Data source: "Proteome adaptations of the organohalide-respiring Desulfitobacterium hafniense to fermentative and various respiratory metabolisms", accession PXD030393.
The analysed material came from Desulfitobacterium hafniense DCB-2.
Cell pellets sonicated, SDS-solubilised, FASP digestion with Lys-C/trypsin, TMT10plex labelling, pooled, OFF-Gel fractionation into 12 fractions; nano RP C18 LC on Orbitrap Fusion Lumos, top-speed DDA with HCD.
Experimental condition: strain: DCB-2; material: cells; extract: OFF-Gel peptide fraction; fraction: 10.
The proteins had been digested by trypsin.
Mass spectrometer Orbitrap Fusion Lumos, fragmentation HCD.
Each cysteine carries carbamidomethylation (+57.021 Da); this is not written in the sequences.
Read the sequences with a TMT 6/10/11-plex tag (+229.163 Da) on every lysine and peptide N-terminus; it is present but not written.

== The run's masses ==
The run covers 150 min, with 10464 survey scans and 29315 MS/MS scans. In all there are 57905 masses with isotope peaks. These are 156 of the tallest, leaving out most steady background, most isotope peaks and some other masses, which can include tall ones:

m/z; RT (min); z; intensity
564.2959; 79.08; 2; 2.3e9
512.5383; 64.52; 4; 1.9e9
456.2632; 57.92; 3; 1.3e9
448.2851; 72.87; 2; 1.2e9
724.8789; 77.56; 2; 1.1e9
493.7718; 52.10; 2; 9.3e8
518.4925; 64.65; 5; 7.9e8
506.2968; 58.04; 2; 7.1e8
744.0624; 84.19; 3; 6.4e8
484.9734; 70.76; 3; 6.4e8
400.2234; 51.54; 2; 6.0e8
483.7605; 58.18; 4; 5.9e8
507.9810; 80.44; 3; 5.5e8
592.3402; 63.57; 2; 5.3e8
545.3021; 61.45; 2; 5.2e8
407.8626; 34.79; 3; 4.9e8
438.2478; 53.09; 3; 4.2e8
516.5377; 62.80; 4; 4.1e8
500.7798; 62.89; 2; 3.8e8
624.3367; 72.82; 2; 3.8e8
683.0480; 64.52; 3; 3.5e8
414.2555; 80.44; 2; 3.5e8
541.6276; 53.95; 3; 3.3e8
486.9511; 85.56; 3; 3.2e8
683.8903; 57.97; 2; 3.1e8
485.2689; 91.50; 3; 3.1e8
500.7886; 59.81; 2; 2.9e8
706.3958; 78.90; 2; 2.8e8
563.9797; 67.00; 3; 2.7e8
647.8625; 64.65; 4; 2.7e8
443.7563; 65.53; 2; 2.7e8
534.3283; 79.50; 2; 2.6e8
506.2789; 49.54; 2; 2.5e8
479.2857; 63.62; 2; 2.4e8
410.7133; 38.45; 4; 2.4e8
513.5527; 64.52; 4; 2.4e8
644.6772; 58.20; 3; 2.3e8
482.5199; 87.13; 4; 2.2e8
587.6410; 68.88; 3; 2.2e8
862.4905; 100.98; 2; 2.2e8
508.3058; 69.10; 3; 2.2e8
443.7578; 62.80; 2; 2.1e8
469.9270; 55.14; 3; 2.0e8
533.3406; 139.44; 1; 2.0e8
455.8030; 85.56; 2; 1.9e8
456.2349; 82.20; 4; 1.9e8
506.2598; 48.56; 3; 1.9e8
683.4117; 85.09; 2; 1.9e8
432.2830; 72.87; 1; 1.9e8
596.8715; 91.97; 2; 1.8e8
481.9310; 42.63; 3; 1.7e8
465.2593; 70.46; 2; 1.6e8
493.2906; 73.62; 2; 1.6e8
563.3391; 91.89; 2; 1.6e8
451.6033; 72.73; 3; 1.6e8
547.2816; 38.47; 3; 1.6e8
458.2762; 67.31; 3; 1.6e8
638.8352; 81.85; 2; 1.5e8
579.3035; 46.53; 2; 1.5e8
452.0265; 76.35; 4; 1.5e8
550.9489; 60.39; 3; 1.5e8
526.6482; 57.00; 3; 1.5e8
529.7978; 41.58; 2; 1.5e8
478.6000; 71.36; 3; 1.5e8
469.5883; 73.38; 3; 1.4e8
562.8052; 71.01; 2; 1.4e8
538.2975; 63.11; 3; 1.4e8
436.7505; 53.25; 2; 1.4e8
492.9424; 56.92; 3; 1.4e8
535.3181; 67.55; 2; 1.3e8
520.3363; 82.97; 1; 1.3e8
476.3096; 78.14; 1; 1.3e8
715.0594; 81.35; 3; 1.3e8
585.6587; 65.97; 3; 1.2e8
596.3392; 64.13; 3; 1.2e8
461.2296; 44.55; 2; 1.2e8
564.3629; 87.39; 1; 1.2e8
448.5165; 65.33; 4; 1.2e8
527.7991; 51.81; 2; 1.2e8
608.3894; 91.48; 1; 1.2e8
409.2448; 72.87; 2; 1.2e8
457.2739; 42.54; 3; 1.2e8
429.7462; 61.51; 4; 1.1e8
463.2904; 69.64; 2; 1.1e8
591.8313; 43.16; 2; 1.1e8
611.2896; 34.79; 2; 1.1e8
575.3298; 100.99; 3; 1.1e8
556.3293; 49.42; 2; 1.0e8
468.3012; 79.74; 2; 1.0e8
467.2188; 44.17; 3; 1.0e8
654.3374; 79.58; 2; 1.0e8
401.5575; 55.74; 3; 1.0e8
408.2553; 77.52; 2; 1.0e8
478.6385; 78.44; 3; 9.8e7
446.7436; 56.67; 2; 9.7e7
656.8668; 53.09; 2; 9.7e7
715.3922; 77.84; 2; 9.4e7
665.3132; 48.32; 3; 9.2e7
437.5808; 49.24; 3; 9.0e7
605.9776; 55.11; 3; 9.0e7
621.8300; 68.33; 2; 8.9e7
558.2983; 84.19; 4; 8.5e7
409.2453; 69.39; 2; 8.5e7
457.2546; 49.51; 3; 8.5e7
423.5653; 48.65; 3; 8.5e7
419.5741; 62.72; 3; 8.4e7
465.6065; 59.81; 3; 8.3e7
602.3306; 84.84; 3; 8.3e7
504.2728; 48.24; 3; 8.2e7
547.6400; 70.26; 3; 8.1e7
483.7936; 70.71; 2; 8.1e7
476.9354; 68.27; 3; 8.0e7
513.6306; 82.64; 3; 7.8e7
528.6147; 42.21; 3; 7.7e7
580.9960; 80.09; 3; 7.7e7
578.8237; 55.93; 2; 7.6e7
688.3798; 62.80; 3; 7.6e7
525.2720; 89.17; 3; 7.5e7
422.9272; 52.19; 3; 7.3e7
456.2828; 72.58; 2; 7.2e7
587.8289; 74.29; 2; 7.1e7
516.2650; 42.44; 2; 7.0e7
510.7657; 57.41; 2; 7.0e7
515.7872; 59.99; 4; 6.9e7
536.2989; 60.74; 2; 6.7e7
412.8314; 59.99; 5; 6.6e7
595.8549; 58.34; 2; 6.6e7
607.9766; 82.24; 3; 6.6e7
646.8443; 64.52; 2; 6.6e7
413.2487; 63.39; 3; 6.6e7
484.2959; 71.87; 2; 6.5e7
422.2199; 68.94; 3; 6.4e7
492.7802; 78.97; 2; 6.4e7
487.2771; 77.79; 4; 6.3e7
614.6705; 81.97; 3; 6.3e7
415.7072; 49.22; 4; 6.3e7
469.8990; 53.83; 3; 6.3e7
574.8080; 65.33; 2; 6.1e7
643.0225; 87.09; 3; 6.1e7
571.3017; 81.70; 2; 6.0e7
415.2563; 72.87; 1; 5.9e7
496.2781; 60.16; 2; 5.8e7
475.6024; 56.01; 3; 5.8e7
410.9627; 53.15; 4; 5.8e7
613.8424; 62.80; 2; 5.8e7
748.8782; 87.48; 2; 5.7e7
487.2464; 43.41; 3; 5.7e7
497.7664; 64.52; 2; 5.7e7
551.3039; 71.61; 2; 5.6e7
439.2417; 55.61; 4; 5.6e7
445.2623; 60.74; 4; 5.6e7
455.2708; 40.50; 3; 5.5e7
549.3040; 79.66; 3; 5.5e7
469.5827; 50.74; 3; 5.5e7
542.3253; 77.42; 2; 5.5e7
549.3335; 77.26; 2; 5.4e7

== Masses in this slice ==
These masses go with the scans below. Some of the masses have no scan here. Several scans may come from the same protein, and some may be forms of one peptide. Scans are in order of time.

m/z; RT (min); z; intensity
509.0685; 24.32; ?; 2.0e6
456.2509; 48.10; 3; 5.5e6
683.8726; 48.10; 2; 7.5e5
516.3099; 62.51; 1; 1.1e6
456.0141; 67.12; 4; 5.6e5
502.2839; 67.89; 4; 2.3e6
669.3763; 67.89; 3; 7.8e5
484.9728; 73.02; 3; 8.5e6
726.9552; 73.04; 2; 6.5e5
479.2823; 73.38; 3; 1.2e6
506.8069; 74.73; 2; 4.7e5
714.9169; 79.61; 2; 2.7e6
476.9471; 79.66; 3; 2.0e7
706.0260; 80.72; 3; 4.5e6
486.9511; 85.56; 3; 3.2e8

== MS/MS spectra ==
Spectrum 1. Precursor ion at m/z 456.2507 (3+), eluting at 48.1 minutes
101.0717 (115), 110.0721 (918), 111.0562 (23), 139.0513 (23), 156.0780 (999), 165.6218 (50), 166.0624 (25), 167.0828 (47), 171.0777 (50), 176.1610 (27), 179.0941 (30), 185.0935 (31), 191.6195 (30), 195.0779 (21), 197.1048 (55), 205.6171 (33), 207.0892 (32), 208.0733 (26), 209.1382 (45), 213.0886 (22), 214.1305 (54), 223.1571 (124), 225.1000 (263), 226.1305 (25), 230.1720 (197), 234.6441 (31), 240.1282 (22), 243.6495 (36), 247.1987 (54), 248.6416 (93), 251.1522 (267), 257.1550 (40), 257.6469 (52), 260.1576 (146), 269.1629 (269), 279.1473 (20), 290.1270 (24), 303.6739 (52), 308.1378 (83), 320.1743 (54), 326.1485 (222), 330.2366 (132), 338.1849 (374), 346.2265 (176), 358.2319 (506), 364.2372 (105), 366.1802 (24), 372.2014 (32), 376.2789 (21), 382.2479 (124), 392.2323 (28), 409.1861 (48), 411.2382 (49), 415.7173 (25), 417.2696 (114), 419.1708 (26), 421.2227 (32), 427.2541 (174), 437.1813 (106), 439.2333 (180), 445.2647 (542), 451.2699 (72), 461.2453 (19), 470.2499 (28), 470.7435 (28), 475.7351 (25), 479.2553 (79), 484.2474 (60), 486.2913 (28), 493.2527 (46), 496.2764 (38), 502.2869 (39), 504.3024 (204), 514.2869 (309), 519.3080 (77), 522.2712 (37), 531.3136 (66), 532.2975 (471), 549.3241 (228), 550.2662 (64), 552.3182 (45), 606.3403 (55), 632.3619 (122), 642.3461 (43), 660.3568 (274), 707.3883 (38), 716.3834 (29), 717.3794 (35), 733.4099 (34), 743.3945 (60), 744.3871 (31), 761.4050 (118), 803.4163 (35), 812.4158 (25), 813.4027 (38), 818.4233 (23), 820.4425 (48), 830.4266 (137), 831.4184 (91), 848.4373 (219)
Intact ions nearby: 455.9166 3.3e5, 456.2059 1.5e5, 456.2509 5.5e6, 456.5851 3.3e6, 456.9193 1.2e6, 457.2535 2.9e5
Matched peaks: 156.0780 -> y_1+ +H | 269.1629 -> y_2+ +I | 382.2479 -> y_3+ +L | 519.3080 -> y_4+ +H | 260.1576 -> y_4++ | 606.3403 -> y_5+ +S | 303.6739 -> y_5++ | 707.3883 -> y_6+ +T | 358.2319 -> b_1+ +Q | 445.2647 -> b_2+ +S | 532.2975 -> b_3+ +S | 660.3568 -> b_4+ +Q | 761.4050 -> b_5+ +T | 848.4373 -> b_6+ +S | 493.2527 -> b_7++ +H | 251.1522 -> y_2-H2O+ | 364.2372 -> y_3-H2O+ | 818.4233 -> y_7-NH3+ | 427.2541 -> b_2-H2O+ | 514.2869 -> b_3-H2O+ | 642.3461 -> b_4-H2O+ | 743.3945 -> b_5-H2O+ | 830.4266 -> b_6-H2O+ | 831.4184 -> b_6-NH3+ | 484.2474 -> b_7-H2O++ | 330.2366 -> a_1+ | 417.2696 -> a_2+ | 504.3024 -> a_3+ | 632.3619 -> a_4+ | 733.4099 -> a_5+ | 820.4425 -> a_6+ | 197.1048 -> internal SH-CO | 207.0892 -> internal SH-H2O | 225.1000 -> internal SH | 308.1378 -> internal TSH-H2O | 320.1743 -> internal SHL-H2O | 326.1485 -> internal TSH | 338.1849 -> internal SHL | 439.2333 -> internal TSHL | 451.2699 -> internal SHLI | 101.0717 -> Imm-Q | 110.0721 -> Imm-H | 230.1720 -> cleaved tag
Likeliest peptide: QSSQTSHLIH
ID confidence: 0.99

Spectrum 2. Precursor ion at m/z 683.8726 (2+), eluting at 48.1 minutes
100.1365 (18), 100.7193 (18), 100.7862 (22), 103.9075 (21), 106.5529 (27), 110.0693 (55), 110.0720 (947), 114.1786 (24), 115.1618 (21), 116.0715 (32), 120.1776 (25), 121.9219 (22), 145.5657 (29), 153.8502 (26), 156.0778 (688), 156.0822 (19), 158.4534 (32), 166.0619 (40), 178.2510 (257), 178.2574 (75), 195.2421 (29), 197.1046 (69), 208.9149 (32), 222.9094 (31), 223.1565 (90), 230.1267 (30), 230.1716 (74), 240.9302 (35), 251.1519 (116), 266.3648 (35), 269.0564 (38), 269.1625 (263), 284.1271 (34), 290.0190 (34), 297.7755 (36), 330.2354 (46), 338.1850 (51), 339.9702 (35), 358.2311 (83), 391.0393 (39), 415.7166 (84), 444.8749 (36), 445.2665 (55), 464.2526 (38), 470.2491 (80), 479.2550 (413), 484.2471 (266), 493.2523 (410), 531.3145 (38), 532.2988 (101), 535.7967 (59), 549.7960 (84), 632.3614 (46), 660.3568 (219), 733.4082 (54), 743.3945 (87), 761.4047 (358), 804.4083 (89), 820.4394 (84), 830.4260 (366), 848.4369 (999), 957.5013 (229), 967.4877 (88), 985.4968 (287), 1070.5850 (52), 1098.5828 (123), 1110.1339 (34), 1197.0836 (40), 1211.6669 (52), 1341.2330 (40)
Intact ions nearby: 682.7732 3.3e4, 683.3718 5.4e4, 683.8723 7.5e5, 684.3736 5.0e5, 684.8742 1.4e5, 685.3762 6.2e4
The same neutral mass as scan 1, in a different charge state and at about the same time. Shared peaks include scan 1's b_2+, b_3+, b_4+, b_5+, b_6+, b_7++, y_1+ and y_2+.
Matched peaks: 156.0778 -> y_1+ +H | 269.1625 -> y_2+ +I | 358.2311 -> b_1+ +Q | 445.2665 -> b_2+ +S | 532.2988 -> b_3+ +S | 660.3568 -> b_4+ +Q | 761.4047 -> b_5+ +T | 848.4369 -> b_6+ +S | 985.4968 -> b_7+ +H | 493.2523 -> b_7++ | 1098.5828 -> b_8+ +L | 549.7960 -> b_8++ | 1211.6669 -> b_9+ +I | 251.1519 -> y_2-H2O+ | 743.3945 -> b_5-H2O+ | 830.4260 -> b_6-H2O+ | 967.4877 -> b_7-H2O+ | 484.2471 -> b_7-H2O++ | 330.2354 -> a_1+ | 632.3614 -> a_4+ | 733.4082 -> a_5+ | 820.4394 -> a_6+ | 957.5013 -> a_7+ | 1070.5850 -> a_8+ | 338.1850 -> internal SHL | 110.0720 -> Imm-H | 230.1716 -> cleaved tag
Likeliest peptide: QSSQTSHLIH
ID confidence: 0.99

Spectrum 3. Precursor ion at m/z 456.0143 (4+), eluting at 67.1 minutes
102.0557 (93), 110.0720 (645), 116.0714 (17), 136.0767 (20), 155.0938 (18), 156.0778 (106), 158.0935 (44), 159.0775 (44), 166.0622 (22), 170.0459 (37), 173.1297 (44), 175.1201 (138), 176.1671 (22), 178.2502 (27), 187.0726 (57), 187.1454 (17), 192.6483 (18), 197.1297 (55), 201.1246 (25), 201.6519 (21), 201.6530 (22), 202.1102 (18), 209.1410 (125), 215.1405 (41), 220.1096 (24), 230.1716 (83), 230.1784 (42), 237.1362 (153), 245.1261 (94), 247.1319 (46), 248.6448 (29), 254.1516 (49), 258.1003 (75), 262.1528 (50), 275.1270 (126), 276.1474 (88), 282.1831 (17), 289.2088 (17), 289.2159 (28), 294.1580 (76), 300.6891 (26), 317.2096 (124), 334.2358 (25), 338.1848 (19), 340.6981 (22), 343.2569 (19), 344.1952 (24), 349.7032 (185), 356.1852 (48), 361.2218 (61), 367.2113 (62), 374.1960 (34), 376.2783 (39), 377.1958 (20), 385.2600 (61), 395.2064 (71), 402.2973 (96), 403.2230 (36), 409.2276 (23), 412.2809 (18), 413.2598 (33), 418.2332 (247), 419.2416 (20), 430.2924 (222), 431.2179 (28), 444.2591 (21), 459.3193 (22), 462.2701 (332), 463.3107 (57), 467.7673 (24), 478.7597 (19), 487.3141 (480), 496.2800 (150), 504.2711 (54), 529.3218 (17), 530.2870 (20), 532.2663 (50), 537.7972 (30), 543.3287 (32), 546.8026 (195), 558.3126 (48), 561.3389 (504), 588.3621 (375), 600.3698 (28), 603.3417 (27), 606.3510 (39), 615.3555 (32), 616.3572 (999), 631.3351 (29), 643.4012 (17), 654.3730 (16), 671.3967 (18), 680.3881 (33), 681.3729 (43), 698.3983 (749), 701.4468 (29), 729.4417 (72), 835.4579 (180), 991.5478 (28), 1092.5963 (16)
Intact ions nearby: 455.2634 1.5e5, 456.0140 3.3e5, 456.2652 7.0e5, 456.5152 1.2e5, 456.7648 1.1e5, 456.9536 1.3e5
Matched peaks: 175.1201 -> y_1+ +R | 262.1528 -> y_2+ +S | 361.2218 -> y_3+ +V | 462.2701 -> y_4+ +T | 561.3389 -> y_5+ +V | 698.3983 -> y_6+ +H | 349.7032 -> y_6++ | 835.4579 -> y_7+ +H | 418.2332 -> y_7++ | 467.7673 -> y_8++ +V | 991.5478 -> y_9+ +G | 496.2800 -> y_9++ | 1092.5963 -> y_10+ +T | 546.8026 -> y_10++ | 603.3417 -> y_11++ +I | 430.2924 -> b_2+ +SI | 487.3141 -> b_3+ +G | 616.3572 -> b_4+ +E | 729.4417 -> b_5+ +I | 680.3881 -> b_11++ | 158.0935 -> y_1-NH3+ | 245.1261 -> y_2-NH3+ | 344.1952 -> y_3-NH3+ | 444.2591 -> y_4-H2O+ | 543.3287 -> y_5-H2O+ | 681.3729 -> y_6-NH3+ | 340.6981 -> y_6-H2O++ | 409.2276 -> y_7-H2O++ | 537.7972 -> y_10-H2O++ | 412.2809 -> b_2-H2O+ | 289.2088 -> a_1+ | 402.2973 -> a_2+ | 459.3193 -> a_3+ | 588.3621 -> a_4+ | 701.4468 -> a_5+ | 159.0775 -> internal TG | 173.1297 -> internal VT-CO | 187.0726 -> internal GE | 187.1454 -> internal IT-CO | 197.1297 -> internal IT-H2O | 201.1246 -> internal VT | 209.1410 -> internal VH-CO | 215.1405 -> internal IT | 237.1362 -> internal VH | 247.1319 -> internal HH-CO | 275.1270 -> internal HH | 294.1580 -> internal GVH | 338.1848 -> internal HVT | 374.1960 -> internal VHH | 395.2064 -> internal TGVH | 431.2179 -> internal GVHH | 102.0557 -> Imm-E | 110.0720 -> Imm-H | 230.1716 -> cleaved tag
Likeliest peptide: SIGEITGVHHVTVSR
ID confidence: 0.99

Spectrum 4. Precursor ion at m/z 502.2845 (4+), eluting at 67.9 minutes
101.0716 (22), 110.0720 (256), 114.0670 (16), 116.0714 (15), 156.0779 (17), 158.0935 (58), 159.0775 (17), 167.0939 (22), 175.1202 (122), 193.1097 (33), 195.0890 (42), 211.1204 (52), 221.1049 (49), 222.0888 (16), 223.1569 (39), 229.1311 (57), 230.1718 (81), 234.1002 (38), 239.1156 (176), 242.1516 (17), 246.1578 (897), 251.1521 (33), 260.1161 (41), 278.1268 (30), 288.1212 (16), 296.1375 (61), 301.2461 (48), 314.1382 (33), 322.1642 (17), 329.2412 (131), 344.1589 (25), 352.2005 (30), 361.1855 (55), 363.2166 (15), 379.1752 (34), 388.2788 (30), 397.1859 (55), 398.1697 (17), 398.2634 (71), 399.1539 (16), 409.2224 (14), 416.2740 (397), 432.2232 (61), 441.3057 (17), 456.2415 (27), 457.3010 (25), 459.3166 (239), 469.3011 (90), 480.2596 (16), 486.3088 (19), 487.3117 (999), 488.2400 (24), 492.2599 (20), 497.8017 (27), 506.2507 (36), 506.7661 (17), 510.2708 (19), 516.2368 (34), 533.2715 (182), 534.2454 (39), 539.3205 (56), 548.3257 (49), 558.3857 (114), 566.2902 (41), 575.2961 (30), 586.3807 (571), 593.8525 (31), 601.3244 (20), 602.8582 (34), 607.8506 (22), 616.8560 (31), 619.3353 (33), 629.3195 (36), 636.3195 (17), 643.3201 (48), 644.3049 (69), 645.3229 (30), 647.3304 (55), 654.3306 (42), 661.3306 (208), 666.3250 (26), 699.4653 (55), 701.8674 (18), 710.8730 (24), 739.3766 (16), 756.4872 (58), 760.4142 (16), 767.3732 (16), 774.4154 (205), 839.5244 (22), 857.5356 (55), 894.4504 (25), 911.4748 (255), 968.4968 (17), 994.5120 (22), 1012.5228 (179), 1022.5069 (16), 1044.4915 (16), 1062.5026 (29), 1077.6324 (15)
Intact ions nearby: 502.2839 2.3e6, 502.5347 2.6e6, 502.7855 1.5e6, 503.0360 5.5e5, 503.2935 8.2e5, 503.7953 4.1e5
Matched peaks: 175.1202 -> y_1+ +R | 246.1578 -> y_2+ +A | 361.1855 -> y_3+ +D | 432.2232 -> y_4+ +A | 533.2715 -> y_5+ +T | 661.3306 -> y_6+ +Q | 774.4154 -> y_7+ +I | 911.4748 -> y_8+ +H | 456.2415 -> y_8++ | 1012.5228 -> y_9+ +T | 506.7661 -> y_9++ | 575.2961 -> y_10++ +H | 654.3306 -> y_12++ +GT | 710.8730 -> y_13++ +L | 760.4142 -> y_14++ +V | 329.2412 -> b_1+ +V | 416.2740 -> b_2+ +S | 487.3117 -> b_3+ +A | 586.3807 -> b_4+ +V | 699.4653 -> b_5+ +L | 756.4872 -> b_6+ +G | 857.5356 -> b_7+ +T | 497.8017 -> b_8++ +H | 548.3257 -> b_9++ +T | 616.8560 -> b_10++ +H | 158.0935 -> y_1-NH3+ | 229.1311 -> y_2-NH3+ | 344.1589 -> y_3-NH3+ | 643.3201 -> y_6-H2O+ | 644.3049 -> y_6-NH3+ | 322.1642 -> y_6-H2O++ | 894.4504 -> y_8-NH3+ | 994.5120 -> y_9-H2O+ | 566.2902 -> y_10-H2O++ | 645.3229 -> y_12-H2O++ | 701.8674 -> y_13-H2O++ | 398.2634 -> b_2-H2O+ | 469.3011 -> b_3-H2O+ | 839.5244 -> b_7-H2O+ | 1077.6324 -> b_9-H2O+ | 539.3205 -> b_9-H2O++ | 607.8506 -> b_10-H2O++ | 301.2461 -> a_1+ | 388.2788 -> a_2+ | 459.3166 -> a_3+ | 558.3857 -> a_4+ | 159.0775 -> internal SA | 211.1204 -> internal TH-CO | 221.1049 -> internal TH-H2O | 223.1569 -> internal HI-CO | 239.1156 -> internal TH | 242.1516 -> internal IQ | 251.1521 -> internal HI | 278.1268 -> internal GTH-H2O | 288.1212 -> internal TAD | 296.1375 -> internal GTH | 352.2005 -> internal THI | 397.1859 -> internal GTHT | 409.2224 -> internal LGTH | 480.2596 -> internal THIQ | 101.0716 -> Imm-Q | 110.0720 -> Imm-H | 230.1718 -> cleaved tag
Likeliest peptide: VSAVLGTHTHIQTADAR
ID confidence: 0.99

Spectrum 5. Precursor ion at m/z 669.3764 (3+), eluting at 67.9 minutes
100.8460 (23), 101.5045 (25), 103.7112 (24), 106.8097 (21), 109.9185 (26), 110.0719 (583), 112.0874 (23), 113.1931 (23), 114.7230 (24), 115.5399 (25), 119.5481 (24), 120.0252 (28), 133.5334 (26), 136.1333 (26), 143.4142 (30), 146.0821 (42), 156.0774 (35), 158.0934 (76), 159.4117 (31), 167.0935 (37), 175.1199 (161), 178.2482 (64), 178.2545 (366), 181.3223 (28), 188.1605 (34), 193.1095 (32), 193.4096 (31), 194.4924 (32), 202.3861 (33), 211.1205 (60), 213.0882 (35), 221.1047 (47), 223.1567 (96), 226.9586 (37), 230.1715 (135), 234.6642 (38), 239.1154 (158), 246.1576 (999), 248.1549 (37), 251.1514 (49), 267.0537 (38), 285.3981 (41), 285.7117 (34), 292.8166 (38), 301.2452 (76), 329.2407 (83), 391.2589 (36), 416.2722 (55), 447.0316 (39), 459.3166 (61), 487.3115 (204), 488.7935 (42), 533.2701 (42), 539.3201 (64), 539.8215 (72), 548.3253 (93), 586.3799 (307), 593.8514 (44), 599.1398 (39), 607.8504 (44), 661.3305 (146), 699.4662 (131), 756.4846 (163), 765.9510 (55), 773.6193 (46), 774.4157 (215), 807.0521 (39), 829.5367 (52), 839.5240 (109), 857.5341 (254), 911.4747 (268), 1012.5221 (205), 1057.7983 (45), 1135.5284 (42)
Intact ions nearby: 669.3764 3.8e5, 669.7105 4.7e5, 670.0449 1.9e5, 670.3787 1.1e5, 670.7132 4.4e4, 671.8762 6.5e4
The same neutral mass as scan 4, in a different charge state and at about the same time. Shared peaks include scan 4's b_9++, y_1+, y_2+, y_5+, y_6+, y_7+, y_8+ and y_9+.
Matched peaks: 175.1199 -> y_1+ +R | 246.1576 -> y_2+ +A | 533.2701 -> y_5+ +TAD | 661.3305 -> y_6+ +Q | 774.4157 -> y_7+ +I | 911.4747 -> y_8+ +H | 1012.5221 -> y_9+ +T | 329.2407 -> b_1+ +V | 416.2722 -> b_2+ +S | 487.3115 -> b_3+ +A | 586.3799 -> b_4+ +V | 699.4662 -> b_5+ +L | 756.4846 -> b_6+ +G | 857.5341 -> b_7+ +T | 548.3253 -> b_9++ +HT | 158.0934 -> y_1-NH3+ | 839.5240 -> b_7-H2O+ | 488.7935 -> b_8-H2O++ | 539.3201 -> b_9-H2O++ | 607.8504 -> b_10-H2O++ | 301.2452 -> a_1+ | 459.3166 -> a_3+ | 829.5367 -> a_7+ | 211.1205 -> internal TH-CO | 221.1047 -> internal TH-H2O | 223.1567 -> internal HI-CO | 239.1154 -> internal TH | 251.1514 -> internal HI | 110.0719 -> Imm-H | 112.0874 -> Imm-R-NH3 | 230.1715 -> cleaved tag | 539.8215 -> b_9-H2O++ isotope
Likeliest peptide: VSAVLGTHTHIQTADAR
ID confidence: 0.99

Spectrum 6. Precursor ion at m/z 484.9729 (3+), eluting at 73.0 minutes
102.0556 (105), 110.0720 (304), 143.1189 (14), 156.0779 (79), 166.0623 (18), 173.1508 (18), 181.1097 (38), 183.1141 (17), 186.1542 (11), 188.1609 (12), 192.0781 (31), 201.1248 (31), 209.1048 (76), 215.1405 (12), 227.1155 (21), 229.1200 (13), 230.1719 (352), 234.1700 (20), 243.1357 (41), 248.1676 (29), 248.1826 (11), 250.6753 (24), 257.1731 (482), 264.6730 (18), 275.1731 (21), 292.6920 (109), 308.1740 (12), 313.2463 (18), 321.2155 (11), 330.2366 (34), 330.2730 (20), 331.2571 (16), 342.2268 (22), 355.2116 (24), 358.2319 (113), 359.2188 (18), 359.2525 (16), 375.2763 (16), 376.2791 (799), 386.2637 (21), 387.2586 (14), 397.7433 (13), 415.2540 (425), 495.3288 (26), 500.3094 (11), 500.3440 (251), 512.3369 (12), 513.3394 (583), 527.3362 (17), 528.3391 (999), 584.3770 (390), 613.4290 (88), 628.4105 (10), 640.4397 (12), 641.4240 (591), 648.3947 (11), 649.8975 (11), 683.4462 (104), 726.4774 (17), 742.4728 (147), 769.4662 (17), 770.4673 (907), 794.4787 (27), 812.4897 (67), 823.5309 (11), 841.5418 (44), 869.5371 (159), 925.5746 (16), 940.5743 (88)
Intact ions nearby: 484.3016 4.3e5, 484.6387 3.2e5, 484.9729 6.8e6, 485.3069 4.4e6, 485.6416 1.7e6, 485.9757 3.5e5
Matched peaks: 376.2791 -> y_1+ +K | 513.3394 -> y_2+ +H | 257.1731 -> y_2++ | 584.3770 -> y_3+ +A | 292.6920 -> y_3++ | 683.4462 -> y_4+ +V | 342.2268 -> y_4++ | 812.4897 -> y_5+ +E | 925.5746 -> y_6+ +I | 358.2319 -> b_1+ +Q | 415.2540 -> b_2+ +G | 528.3391 -> b_3+ +L | 641.4240 -> b_4+ +I | 770.4673 -> b_5+ +E | 869.5371 -> b_6+ +V | 940.5743 -> b_7+ +A | 359.2525 -> y_1-NH3+ | 495.3288 -> y_2-H2O+ | 794.4787 -> y_5-H2O+ | 397.7433 -> y_5-H2O++ | 330.2366 -> a_1+ | 387.2586 -> a_2+ | 500.3440 -> a_3+ | 613.4290 -> a_4+ | 742.4728 -> a_5+ | 841.5418 -> a_6+ | 181.1097 -> internal AH-CO | 201.1248 -> internal EV-CO | 209.1048 -> internal AH | 215.1405 -> internal IE-CO | 229.1200 -> internal EV | 243.1357 -> internal IE | 308.1740 -> internal VAH | 102.0556 -> Imm-E | 110.0720 -> Imm-H | 230.1719 -> cleaved tag
Likeliest peptide: QGLIEVAHK
ID confidence: 0.99

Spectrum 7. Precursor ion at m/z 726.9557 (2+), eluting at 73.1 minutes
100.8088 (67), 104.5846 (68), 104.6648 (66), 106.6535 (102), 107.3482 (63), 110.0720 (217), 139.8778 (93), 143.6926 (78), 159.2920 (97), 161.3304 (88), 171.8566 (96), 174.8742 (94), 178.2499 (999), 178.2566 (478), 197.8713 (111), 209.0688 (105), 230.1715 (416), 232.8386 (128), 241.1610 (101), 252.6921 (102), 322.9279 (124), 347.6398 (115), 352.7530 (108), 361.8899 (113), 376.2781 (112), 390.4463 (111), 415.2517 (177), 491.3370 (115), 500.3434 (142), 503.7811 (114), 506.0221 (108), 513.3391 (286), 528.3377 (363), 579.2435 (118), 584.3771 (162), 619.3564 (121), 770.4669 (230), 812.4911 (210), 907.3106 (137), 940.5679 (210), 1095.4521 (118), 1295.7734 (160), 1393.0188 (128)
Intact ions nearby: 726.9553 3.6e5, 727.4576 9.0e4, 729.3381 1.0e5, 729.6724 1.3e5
Same neutral mass as scan 6, at another charge and at about the same time. The peaks in common include scan 6's b_2+, b_3+, b_5+, b_7+, y_1+, y_2+, y_3+ and y_5+.
Matched peaks: 376.2781 -> y_1+ +K | 513.3391 -> y_2+ +H | 584.3771 -> y_3+ +A | 812.4911 -> y_5+ +EV | 415.2517 -> b_2+ +QG | 528.3377 -> b_3+ +L | 770.4669 -> b_5+ +IE | 940.5679 -> b_7+ +VA | 500.3434 -> a_3+ | 110.0720 -> Imm-H | 230.1715 -> cleaved tag
Likeliest peptide: QGLIEVAHK
ID confidence: 0.99

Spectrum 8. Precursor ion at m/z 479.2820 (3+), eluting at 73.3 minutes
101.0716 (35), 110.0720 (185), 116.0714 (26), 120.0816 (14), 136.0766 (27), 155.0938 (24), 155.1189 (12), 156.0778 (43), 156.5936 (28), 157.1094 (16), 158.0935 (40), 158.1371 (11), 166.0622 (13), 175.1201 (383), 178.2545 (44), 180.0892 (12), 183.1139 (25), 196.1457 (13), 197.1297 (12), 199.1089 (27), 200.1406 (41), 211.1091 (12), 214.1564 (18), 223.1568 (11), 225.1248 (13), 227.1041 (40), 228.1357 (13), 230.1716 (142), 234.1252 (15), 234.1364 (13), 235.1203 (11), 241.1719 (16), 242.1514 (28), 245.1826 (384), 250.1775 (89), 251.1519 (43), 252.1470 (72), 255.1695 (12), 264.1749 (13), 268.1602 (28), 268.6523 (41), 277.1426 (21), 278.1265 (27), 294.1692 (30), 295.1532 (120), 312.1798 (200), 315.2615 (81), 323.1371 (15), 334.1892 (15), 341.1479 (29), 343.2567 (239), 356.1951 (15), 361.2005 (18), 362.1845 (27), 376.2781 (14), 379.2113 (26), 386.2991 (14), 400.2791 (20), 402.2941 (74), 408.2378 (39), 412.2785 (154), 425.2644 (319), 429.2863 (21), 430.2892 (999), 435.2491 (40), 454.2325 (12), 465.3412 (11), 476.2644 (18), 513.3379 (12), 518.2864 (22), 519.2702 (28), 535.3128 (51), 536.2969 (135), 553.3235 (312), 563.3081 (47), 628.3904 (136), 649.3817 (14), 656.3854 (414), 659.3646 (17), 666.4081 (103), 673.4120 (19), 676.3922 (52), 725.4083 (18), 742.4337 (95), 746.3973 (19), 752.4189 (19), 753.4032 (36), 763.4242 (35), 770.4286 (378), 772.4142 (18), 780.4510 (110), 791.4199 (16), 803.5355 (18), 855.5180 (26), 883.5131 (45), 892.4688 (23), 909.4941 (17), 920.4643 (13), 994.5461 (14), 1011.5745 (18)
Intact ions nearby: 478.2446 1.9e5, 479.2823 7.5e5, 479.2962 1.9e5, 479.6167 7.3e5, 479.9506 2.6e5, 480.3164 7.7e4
Matched peaks: 175.1201 -> y_1+ +R | 312.1798 -> y_2+ +H | 156.5936 -> y_2++ | 425.2644 -> y_3+ +I | 553.3235 -> y_4+ +Q | 666.4081 -> y_5+ +L | 780.4510 -> y_6+ +N | 909.4941 -> y_7+ +E | 343.2567 -> b_1+ +L | 430.2892 -> b_2+ +S | 656.3854 -> b_4+ +PE | 770.4286 -> b_5+ +N | 883.5131 -> b_6+ +L | 1011.5745 -> b_7+ +Q | 157.1094 -> y_1-H2O+ | 158.0935 -> y_1-NH3+ | 294.1692 -> y_2-H2O+ | 295.1532 -> y_2-NH3+ | 408.2378 -> y_3-NH3+ | 535.3128 -> y_4-H2O+ | 536.2969 -> y_4-NH3+ | 268.6523 -> y_4-NH3++ | 649.3817 -> y_5-NH3+ | 763.4242 -> y_6-NH3+ | 892.4688 -> y_7-NH3+ | 412.2785 -> b_2-H2O+ | 752.4189 -> b_5-H2O+ | 753.4032 -> b_5-NH3+ | 994.5461 -> b_7-NH3+ | 315.2615 -> a_1+ | 402.2941 -> a_2+ | 628.3904 -> a_4+ | 742.4337 -> a_5+ | 855.5180 -> a_6+ | 199.1089 -> internal PE-CO | 200.1406 -> internal NL-CO | 214.1564 -> internal LQ-CO | 223.1568 -> internal IH-CO | 227.1041 -> internal PE | 228.1357 -> internal NL | 242.1514 -> internal LQ | 251.1519 -> internal IH | 323.1371 -> internal PEN-H2O | 341.1479 -> internal PEN | 356.1951 -> internal NLQ | 379.2113 -> internal QIH | 454.2325 -> internal PENL | 101.0716 -> Imm-Q | 110.0720 -> Imm-H | 230.1716 -> cleaved tag
Likeliest peptide: LSPENLQIHR
ID confidence: 0.99

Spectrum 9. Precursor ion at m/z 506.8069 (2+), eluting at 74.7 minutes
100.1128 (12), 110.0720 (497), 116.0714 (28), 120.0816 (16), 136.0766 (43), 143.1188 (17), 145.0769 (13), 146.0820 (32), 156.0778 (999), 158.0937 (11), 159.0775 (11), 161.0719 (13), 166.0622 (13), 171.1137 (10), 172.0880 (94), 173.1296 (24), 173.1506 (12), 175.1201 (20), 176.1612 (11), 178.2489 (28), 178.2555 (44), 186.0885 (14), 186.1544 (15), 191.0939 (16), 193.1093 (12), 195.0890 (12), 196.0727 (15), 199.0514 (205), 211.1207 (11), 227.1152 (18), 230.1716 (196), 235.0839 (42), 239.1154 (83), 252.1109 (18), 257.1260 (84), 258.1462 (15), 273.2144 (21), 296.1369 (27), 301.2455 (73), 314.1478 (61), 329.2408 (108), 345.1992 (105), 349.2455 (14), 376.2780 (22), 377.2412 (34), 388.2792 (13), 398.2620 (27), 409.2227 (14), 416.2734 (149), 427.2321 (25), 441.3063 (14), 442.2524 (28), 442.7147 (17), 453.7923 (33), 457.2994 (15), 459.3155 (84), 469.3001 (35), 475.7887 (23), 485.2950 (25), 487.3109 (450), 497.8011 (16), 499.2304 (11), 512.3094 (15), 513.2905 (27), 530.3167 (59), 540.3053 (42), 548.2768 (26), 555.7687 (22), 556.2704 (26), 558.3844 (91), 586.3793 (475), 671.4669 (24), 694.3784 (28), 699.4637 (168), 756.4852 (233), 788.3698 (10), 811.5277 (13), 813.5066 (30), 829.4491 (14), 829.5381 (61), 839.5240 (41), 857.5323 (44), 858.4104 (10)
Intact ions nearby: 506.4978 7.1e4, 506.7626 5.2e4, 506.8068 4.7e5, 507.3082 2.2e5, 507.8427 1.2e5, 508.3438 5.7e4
Relative to scan 5, the neutral mass is about 993.51 Da lighter. Shared peaks include that scan's b_1+, b_2+, b_3+, b_4+, b_5+, b_6+ and b_7+.
Matched peaks: 156.0778 -> y_1+ +H | 257.1260 -> y_2+ +T | 314.1478 -> y_3+ +G | 427.2321 -> y_4+ +L | 329.2408 -> b_1+ +V | 416.2734 -> b_2+ +S | 487.3109 -> b_3+ +A | 586.3793 -> b_4+ +V | 699.4637 -> b_5+ +L | 756.4852 -> b_6+ +G | 857.5323 -> b_7+ +T | 239.1154 -> y_2-H2O+ | 296.1369 -> y_3-H2O+ | 409.2227 -> y_4-H2O+ | 398.2620 -> b_2-H2O+ | 469.3001 -> b_3-H2O+ | 839.5240 -> b_7-H2O+ | 301.2455 -> a_1+ | 388.2792 -> a_2+ | 459.3155 -> a_3+ | 558.3844 -> a_4+ | 671.4669 -> a_5+ | 829.5381 -> a_7+ | 497.8011 -> prec-H2O++ | 143.1188 -> internal AV-CO | 159.0775 -> internal SA | 171.1137 -> internal AV | 258.1462 -> internal SAV | 110.0720 -> Imm-H | 230.1716 -> cleaved tag
Likeliest peptide: VSAVLGTH
ID confidence: 0.99

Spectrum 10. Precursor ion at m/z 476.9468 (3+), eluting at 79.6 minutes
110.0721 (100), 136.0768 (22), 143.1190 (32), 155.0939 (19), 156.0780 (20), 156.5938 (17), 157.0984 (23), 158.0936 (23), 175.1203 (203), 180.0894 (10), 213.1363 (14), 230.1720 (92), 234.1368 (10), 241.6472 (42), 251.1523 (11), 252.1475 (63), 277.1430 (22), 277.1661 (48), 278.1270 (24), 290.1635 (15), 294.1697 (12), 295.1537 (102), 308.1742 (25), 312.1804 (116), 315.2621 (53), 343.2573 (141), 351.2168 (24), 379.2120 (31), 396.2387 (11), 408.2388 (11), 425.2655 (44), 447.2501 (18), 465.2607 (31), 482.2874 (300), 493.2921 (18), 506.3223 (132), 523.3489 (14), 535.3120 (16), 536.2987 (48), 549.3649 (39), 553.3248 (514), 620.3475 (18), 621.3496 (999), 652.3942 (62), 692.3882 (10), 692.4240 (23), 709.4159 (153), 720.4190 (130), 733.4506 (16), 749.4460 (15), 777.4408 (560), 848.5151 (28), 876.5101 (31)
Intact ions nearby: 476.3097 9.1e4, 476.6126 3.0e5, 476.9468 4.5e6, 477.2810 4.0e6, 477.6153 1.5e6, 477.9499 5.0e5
Matched peaks: 175.1203 -> y_1+ +R | 312.1804 -> y_2+ +H | 156.5938 -> y_2++ | 425.2655 -> y_3+ +I | 213.1363 -> y_3++ | 482.2874 -> y_4+ +G | 241.6472 -> y_4++ | 553.3248 -> y_5+ +A | 277.1661 -> y_5++ | 652.3942 -> y_6+ +V | 709.4159 -> y_7+ +G | 343.2573 -> b_1+ +L | 506.3223 -> b_2+ +Y | 621.3496 -> b_3+ +D | 720.4190 -> b_4+ +V | 777.4408 -> b_5+ +G | 876.5101 -> b_6+ +V | 158.0936 -> y_1-NH3+ | 294.1697 -> y_2-H2O+ | 295.1537 -> y_2-NH3+ | 408.2388 -> y_3-NH3+ | 465.2607 -> y_4-NH3+ | 536.2987 -> y_5-NH3+ | 692.3882 -> y_7-NH3+ | 315.2621 -> a_1+ | 692.4240 -> a_4+ | 749.4460 -> a_5+ | 848.5151 -> a_6+ | 157.0984 -> internal VG | 251.1523 -> internal IH | 308.1742 -> internal GIH | 379.2120 -> internal AGIH | 110.0721 -> Imm-H | 136.0768 -> Imm-Y | 230.1720 -> cleaved tag
Likeliest peptide: LYDVGVAGIHR
ID confidence: 0.99

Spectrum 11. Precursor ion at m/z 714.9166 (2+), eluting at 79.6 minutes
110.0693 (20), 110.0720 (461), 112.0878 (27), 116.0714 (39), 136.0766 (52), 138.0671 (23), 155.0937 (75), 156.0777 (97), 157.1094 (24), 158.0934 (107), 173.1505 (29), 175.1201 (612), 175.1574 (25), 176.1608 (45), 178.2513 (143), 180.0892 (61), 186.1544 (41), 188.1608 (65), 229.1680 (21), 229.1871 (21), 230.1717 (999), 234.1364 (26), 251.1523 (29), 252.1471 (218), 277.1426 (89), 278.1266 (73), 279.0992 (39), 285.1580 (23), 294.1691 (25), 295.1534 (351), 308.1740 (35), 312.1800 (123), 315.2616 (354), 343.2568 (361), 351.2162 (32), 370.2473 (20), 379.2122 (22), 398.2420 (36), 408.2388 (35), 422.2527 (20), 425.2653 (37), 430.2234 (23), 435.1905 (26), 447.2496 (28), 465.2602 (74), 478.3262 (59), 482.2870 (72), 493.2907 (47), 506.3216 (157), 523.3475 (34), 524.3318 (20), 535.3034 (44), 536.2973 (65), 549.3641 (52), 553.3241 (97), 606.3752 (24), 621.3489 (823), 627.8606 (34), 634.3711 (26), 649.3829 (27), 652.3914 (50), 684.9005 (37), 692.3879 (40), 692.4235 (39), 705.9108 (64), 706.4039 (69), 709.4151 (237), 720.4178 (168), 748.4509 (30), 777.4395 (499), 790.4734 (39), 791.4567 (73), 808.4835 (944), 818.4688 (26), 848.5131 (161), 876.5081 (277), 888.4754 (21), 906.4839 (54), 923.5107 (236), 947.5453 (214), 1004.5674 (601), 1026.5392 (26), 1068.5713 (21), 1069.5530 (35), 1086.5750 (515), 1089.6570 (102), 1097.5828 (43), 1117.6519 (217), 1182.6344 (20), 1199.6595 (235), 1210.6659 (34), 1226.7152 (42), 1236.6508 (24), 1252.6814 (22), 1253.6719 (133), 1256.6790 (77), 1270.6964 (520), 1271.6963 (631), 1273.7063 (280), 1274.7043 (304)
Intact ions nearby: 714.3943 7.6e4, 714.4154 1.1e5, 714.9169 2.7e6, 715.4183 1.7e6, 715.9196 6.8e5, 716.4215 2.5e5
Same neutral mass as scan 10, at another charge and at about the same time. Recurring here: scan 10's b_6+, y_1+, y_2+, y_3+, y_4+, y_5+, y_6+ and y_7+.
Matched peaks: 175.1201 -> y_1+ +R | 312.1800 -> y_2+ +H | 425.2653 -> y_3+ +I | 482.2870 -> y_4+ +G | 553.3241 -> y_5+ +A | 652.3914 -> y_6+ +V | 709.4151 -> y_7+ +G | 808.4835 -> y_8+ +V | 923.5107 -> y_9+ +D | 1086.5750 -> y_10+ +Y | 343.2568 -> b_1+ +L | 506.3216 -> b_2+ +Y | 621.3489 -> b_3+ +D | 720.4178 -> b_4+ +V | 777.4395 -> b_5+ +G | 876.5081 -> b_6+ +V | 947.5453 -> b_7+ +A | 1004.5674 -> b_8+ +G | 1117.6519 -> b_9+ +I | 627.8606 -> b_10++ +H | 157.1094 -> y_1-H2O+ | 158.0934 -> y_1-NH3+ | 294.1691 -> y_2-H2O+ | 295.1534 -> y_2-NH3+ | 408.2388 -> y_3-NH3+ | 465.2602 -> y_4-NH3+ | 536.2973 -> y_5-NH3+ | 692.3879 -> y_7-NH3+ | 791.4567 -> y_8-NH3+ | 906.4839 -> y_9-NH3+ | 1068.5713 -> y_10-H2O+ | 1069.5530 -> y_10-NH3+ | 315.2616 -> a_1+ | 478.3262 -> a_2+ | 692.4235 -> a_4+ | 848.5131 -> a_6+ | 1089.6570 -> a_9+ | 705.9108 -> prec-H2O++ | 706.4039 -> prec-NH3++ | 251.1523 -> internal IH | 279.0992 -> internal YD | 285.1580 -> internal GVAG | 308.1740 -> internal GIH | 379.2122 -> internal AGIH | 435.1905 -> internal YDVG | 110.0720 -> Imm-H | 112.0878 -> Imm-R-NH3 | 136.0766 -> Imm-Y | 230.1717 -> cleaved tag
Likeliest peptide: LYDVGVAGIHR
ID confidence: 0.99

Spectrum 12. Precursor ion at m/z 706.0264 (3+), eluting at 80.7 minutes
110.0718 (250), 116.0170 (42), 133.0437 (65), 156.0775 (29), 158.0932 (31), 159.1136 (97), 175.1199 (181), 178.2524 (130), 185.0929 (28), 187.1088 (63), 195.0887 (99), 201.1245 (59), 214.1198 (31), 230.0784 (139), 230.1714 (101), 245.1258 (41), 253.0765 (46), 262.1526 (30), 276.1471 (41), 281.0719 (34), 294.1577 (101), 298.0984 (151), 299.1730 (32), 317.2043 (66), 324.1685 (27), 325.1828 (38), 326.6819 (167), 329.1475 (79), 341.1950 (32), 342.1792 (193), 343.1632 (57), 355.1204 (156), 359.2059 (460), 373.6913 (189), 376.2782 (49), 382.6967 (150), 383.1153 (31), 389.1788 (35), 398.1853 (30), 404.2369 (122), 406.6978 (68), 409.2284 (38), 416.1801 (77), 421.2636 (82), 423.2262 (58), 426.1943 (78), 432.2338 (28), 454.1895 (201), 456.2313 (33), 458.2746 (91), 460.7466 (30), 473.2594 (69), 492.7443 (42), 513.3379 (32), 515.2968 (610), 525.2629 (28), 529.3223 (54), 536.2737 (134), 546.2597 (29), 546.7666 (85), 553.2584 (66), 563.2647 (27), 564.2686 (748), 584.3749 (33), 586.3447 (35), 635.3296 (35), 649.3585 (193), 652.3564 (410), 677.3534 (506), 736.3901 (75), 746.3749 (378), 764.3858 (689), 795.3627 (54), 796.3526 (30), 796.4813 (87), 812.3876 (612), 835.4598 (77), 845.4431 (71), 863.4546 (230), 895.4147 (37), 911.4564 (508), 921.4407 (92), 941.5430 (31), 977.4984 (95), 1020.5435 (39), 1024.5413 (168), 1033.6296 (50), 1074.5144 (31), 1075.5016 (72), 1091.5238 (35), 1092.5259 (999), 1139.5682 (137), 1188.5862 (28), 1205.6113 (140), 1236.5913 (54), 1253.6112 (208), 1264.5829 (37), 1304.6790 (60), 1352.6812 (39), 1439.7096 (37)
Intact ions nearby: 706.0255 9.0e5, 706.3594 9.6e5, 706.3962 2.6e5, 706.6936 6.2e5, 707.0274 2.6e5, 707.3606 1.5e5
Matched peaks: 175.1199 -> y_1+ +R | 262.1526 -> y_2+ +S | 359.2059 -> y_3+ +P | 458.2746 -> y_4+ +V | 515.2968 -> y_5+ +G | 652.3564 -> y_6+ +H | 326.6819 -> y_6++ | 812.3876 -> y_7+ +C | 406.6978 -> y_7++ | 911.4564 -> y_8+ +V | 456.2313 -> y_8++ | 1024.5413 -> y_9+ +I | 1139.5682 -> y_10+ +D | 1253.6112 -> y_11+ +N | 1352.6812 -> y_12+ +V | 1439.7096 -> y_13+ +S | 317.2043 -> b_1+ +S | 404.2369 -> b_2+ +S | 564.2686 -> b_3+ +C | 677.3534 -> b_4+ +I | 764.3858 -> b_5+ +S | 863.4546 -> b_6+ +V | 977.4984 -> b_7+ +N | 1092.5259 -> b_8+ +D | 1205.6113 -> b_9+ +I | 1304.6790 -> b_10+ +V | 158.0932 -> y_1-NH3+ | 245.1258 -> y_2-NH3+ | 341.1950 -> y_3-H2O+ | 342.1792 -> y_3-NH3+ | 635.3296 -> y_6-NH3+ | 795.3627 -> y_7-NH3+ | 398.1853 -> y_7-NH3++ | 1236.5913 -> y_11-NH3+ | 546.2597 -> b_3-H2O+ | 746.3749 -> b_5-H2O+ | 845.4431 -> b_6-H2O+ | 1074.5144 -> b_8-H2O+ | 1075.5016 -> b_8-NH3+ | 1188.5862 -> b_9-NH3+ | 536.2737 -> a_3+ | 649.3585 -> a_4+ | 736.3901 -> a_5+ | 835.4598 -> a_6+ | 159.1136 -> internal SV-CO | 185.0929 -> internal PS | 187.1088 -> internal SV | 195.0887 -> internal HG | 201.1245 -> internal IS | 214.1198 -> internal VN | 230.0784 -> internal ND | 294.1577 -> internal HGV | 298.0984 -> internal CH | 329.1475 -> internal VND | 343.1632 -> internal NDI | 355.1204 -> internal CHG | 416.1801 -> internal SVND | 454.1895 -> internal VCHG | 110.0718 -> Imm-H | 133.0437 -> Imm-C(cam) | 230.1714 -> cleaved tag
Likeliest peptide: SSCISVNDIVCHGVPSR
ID confidence: 0.99

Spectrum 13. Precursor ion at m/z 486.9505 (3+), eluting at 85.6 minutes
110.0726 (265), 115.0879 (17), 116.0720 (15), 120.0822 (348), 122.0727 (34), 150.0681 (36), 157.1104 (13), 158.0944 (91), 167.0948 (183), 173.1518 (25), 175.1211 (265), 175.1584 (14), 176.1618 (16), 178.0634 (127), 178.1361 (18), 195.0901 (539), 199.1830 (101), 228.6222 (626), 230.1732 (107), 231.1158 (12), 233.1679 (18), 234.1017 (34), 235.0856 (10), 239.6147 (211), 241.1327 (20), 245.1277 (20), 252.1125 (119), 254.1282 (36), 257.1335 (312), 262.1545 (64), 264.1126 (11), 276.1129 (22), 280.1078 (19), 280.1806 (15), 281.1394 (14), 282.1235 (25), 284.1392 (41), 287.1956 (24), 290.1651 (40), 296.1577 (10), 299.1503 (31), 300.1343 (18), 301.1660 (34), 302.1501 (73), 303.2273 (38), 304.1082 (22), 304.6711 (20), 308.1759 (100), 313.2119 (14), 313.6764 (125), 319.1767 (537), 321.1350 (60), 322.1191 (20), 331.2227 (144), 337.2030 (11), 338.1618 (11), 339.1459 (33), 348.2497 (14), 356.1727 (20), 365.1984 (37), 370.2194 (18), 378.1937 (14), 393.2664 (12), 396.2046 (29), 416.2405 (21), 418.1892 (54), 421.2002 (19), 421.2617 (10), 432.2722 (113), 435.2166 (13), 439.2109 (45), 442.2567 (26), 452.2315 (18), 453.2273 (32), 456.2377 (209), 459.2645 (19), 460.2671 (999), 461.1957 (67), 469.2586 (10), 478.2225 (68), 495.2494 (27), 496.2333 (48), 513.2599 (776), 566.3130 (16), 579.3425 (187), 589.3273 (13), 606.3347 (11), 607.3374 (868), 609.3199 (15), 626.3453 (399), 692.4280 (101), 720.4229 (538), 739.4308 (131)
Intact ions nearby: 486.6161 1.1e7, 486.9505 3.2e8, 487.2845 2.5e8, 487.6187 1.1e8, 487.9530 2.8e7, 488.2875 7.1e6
Matched peaks: 175.1211 -> y_1+ +R | 262.1545 -> y_2+ +S | 319.1767 -> y_3+ +G | 456.2377 -> y_4+ +H | 228.6222 -> y_4++ | 513.2599 -> y_5+ +G | 257.1335 -> y_5++ | 626.3453 -> y_6+ +L | 313.6764 -> y_6++ | 739.4308 -> y_7+ +L | 370.2194 -> y_7++ | 331.2227 -> b_1+ +T | 460.2671 -> b_2+ +E | 607.3374 -> b_3+ +F | 720.4229 -> b_4+ +L | 157.1104 -> y_1-H2O+ | 158.0944 -> y_1-NH3+ | 245.1277 -> y_2-NH3+ | 301.1660 -> y_3-H2O+ | 302.1501 -> y_3-NH3+ | 439.2109 -> y_4-NH3+ | 495.2494 -> y_5-H2O+ | 496.2333 -> y_5-NH3+ | 609.3199 -> y_6-NH3+ | 304.6711 -> y_6-H2O++ | 442.2567 -> b_2-H2O+ | 589.3273 -> b_3-H2O+ | 303.2273 -> a_1+ | 432.2722 -> a_2+ | 579.3425 -> a_3+ | 692.4280 -> a_4+ | 167.0948 -> internal GH-CO | 195.0901 -> internal GH | 252.1125 -> internal GHG | 264.1126 -> internal HGS-H2O | 282.1235 -> internal HGS | 308.1759 -> internal LGH | 339.1459 -> internal GHGS | 365.1984 -> internal LGHG | 421.2617 -> internal LLGH | 110.0726 -> Imm-H | 120.0822 -> Imm-F | 230.1732 -> cleaved tag
Likeliest peptide: TEFLLLGHGSR
ID confidence: 0.99

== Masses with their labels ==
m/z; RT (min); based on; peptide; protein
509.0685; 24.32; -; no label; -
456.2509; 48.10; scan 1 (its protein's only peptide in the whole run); QSSQTSHLIH; 5-carboxymethyl-2-hydroxymuconate Delta-isomerase (B8G018) (rests on one peptide)
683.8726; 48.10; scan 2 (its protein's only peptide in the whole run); QSSQTSHLIH; 5-carboxymethyl-2-hydroxymuconate Delta-isomerase (B8G018) (rests on one peptide)
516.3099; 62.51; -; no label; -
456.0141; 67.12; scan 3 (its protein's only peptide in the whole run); SIGEITGVHHVTVSR; Cyclic nucleotide-binding protein (B8FW11) (rests on one peptide)
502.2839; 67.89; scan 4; VSAVLGTHTHIQTADAR; Metallophosphoesterase (B8G064)
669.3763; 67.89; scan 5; VSAVLGTHTHIQTADAR; Metallophosphoesterase (B8G064)
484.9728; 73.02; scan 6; QGLIEVAHK; Cobalamin (Vitamin B12) biosynthesis CbiX protein (B8G240)
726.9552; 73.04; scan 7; QGLIEVAHK; Cobalamin (Vitamin B12) biosynthesis CbiX protein (B8G240)
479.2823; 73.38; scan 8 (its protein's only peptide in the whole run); LSPENLQIHR; Uncharacterized protein (B8FPJ5) (rests on one peptide)
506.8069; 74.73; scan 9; VSAVLGTH; Metallophosphoesterase (B8G064)
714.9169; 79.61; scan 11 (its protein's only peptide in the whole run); LYDVGVAGIHR; 1-(5-phosphoribosyl)-5-amino-4-imidazole-carboxylate (AIR) carboxylase (B8FYL2) (rests on one peptide)
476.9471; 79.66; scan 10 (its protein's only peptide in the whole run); LYDVGVAGIHR; 1-(5-phosphoribosyl)-5-amino-4-imidazole-carboxylate (AIR) carboxylase (B8FYL2) (rests on one peptide)
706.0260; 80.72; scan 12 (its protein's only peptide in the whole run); SSCISVNDIVCHGVPSR; map (rests on one peptide)
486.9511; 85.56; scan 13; TEFLLLGHGSR; Cobalamin (Vitamin B12) biosynthesis CbiX protein (B8G240)

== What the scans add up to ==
- Scans 4, 5 and 9: 2 peptides of Metallophosphoesterase (Dhaf_3102, B8G064). These scans cover residues 168-184 of its 259 residues.
- Scans 6, 7 and 13: 2 peptides of Cobalamin (Vitamin B12) biosynthesis CbiX protein (Dhaf_1302, B8G240). These scans cover residues 3-13 and 19-27 of its 122 residues.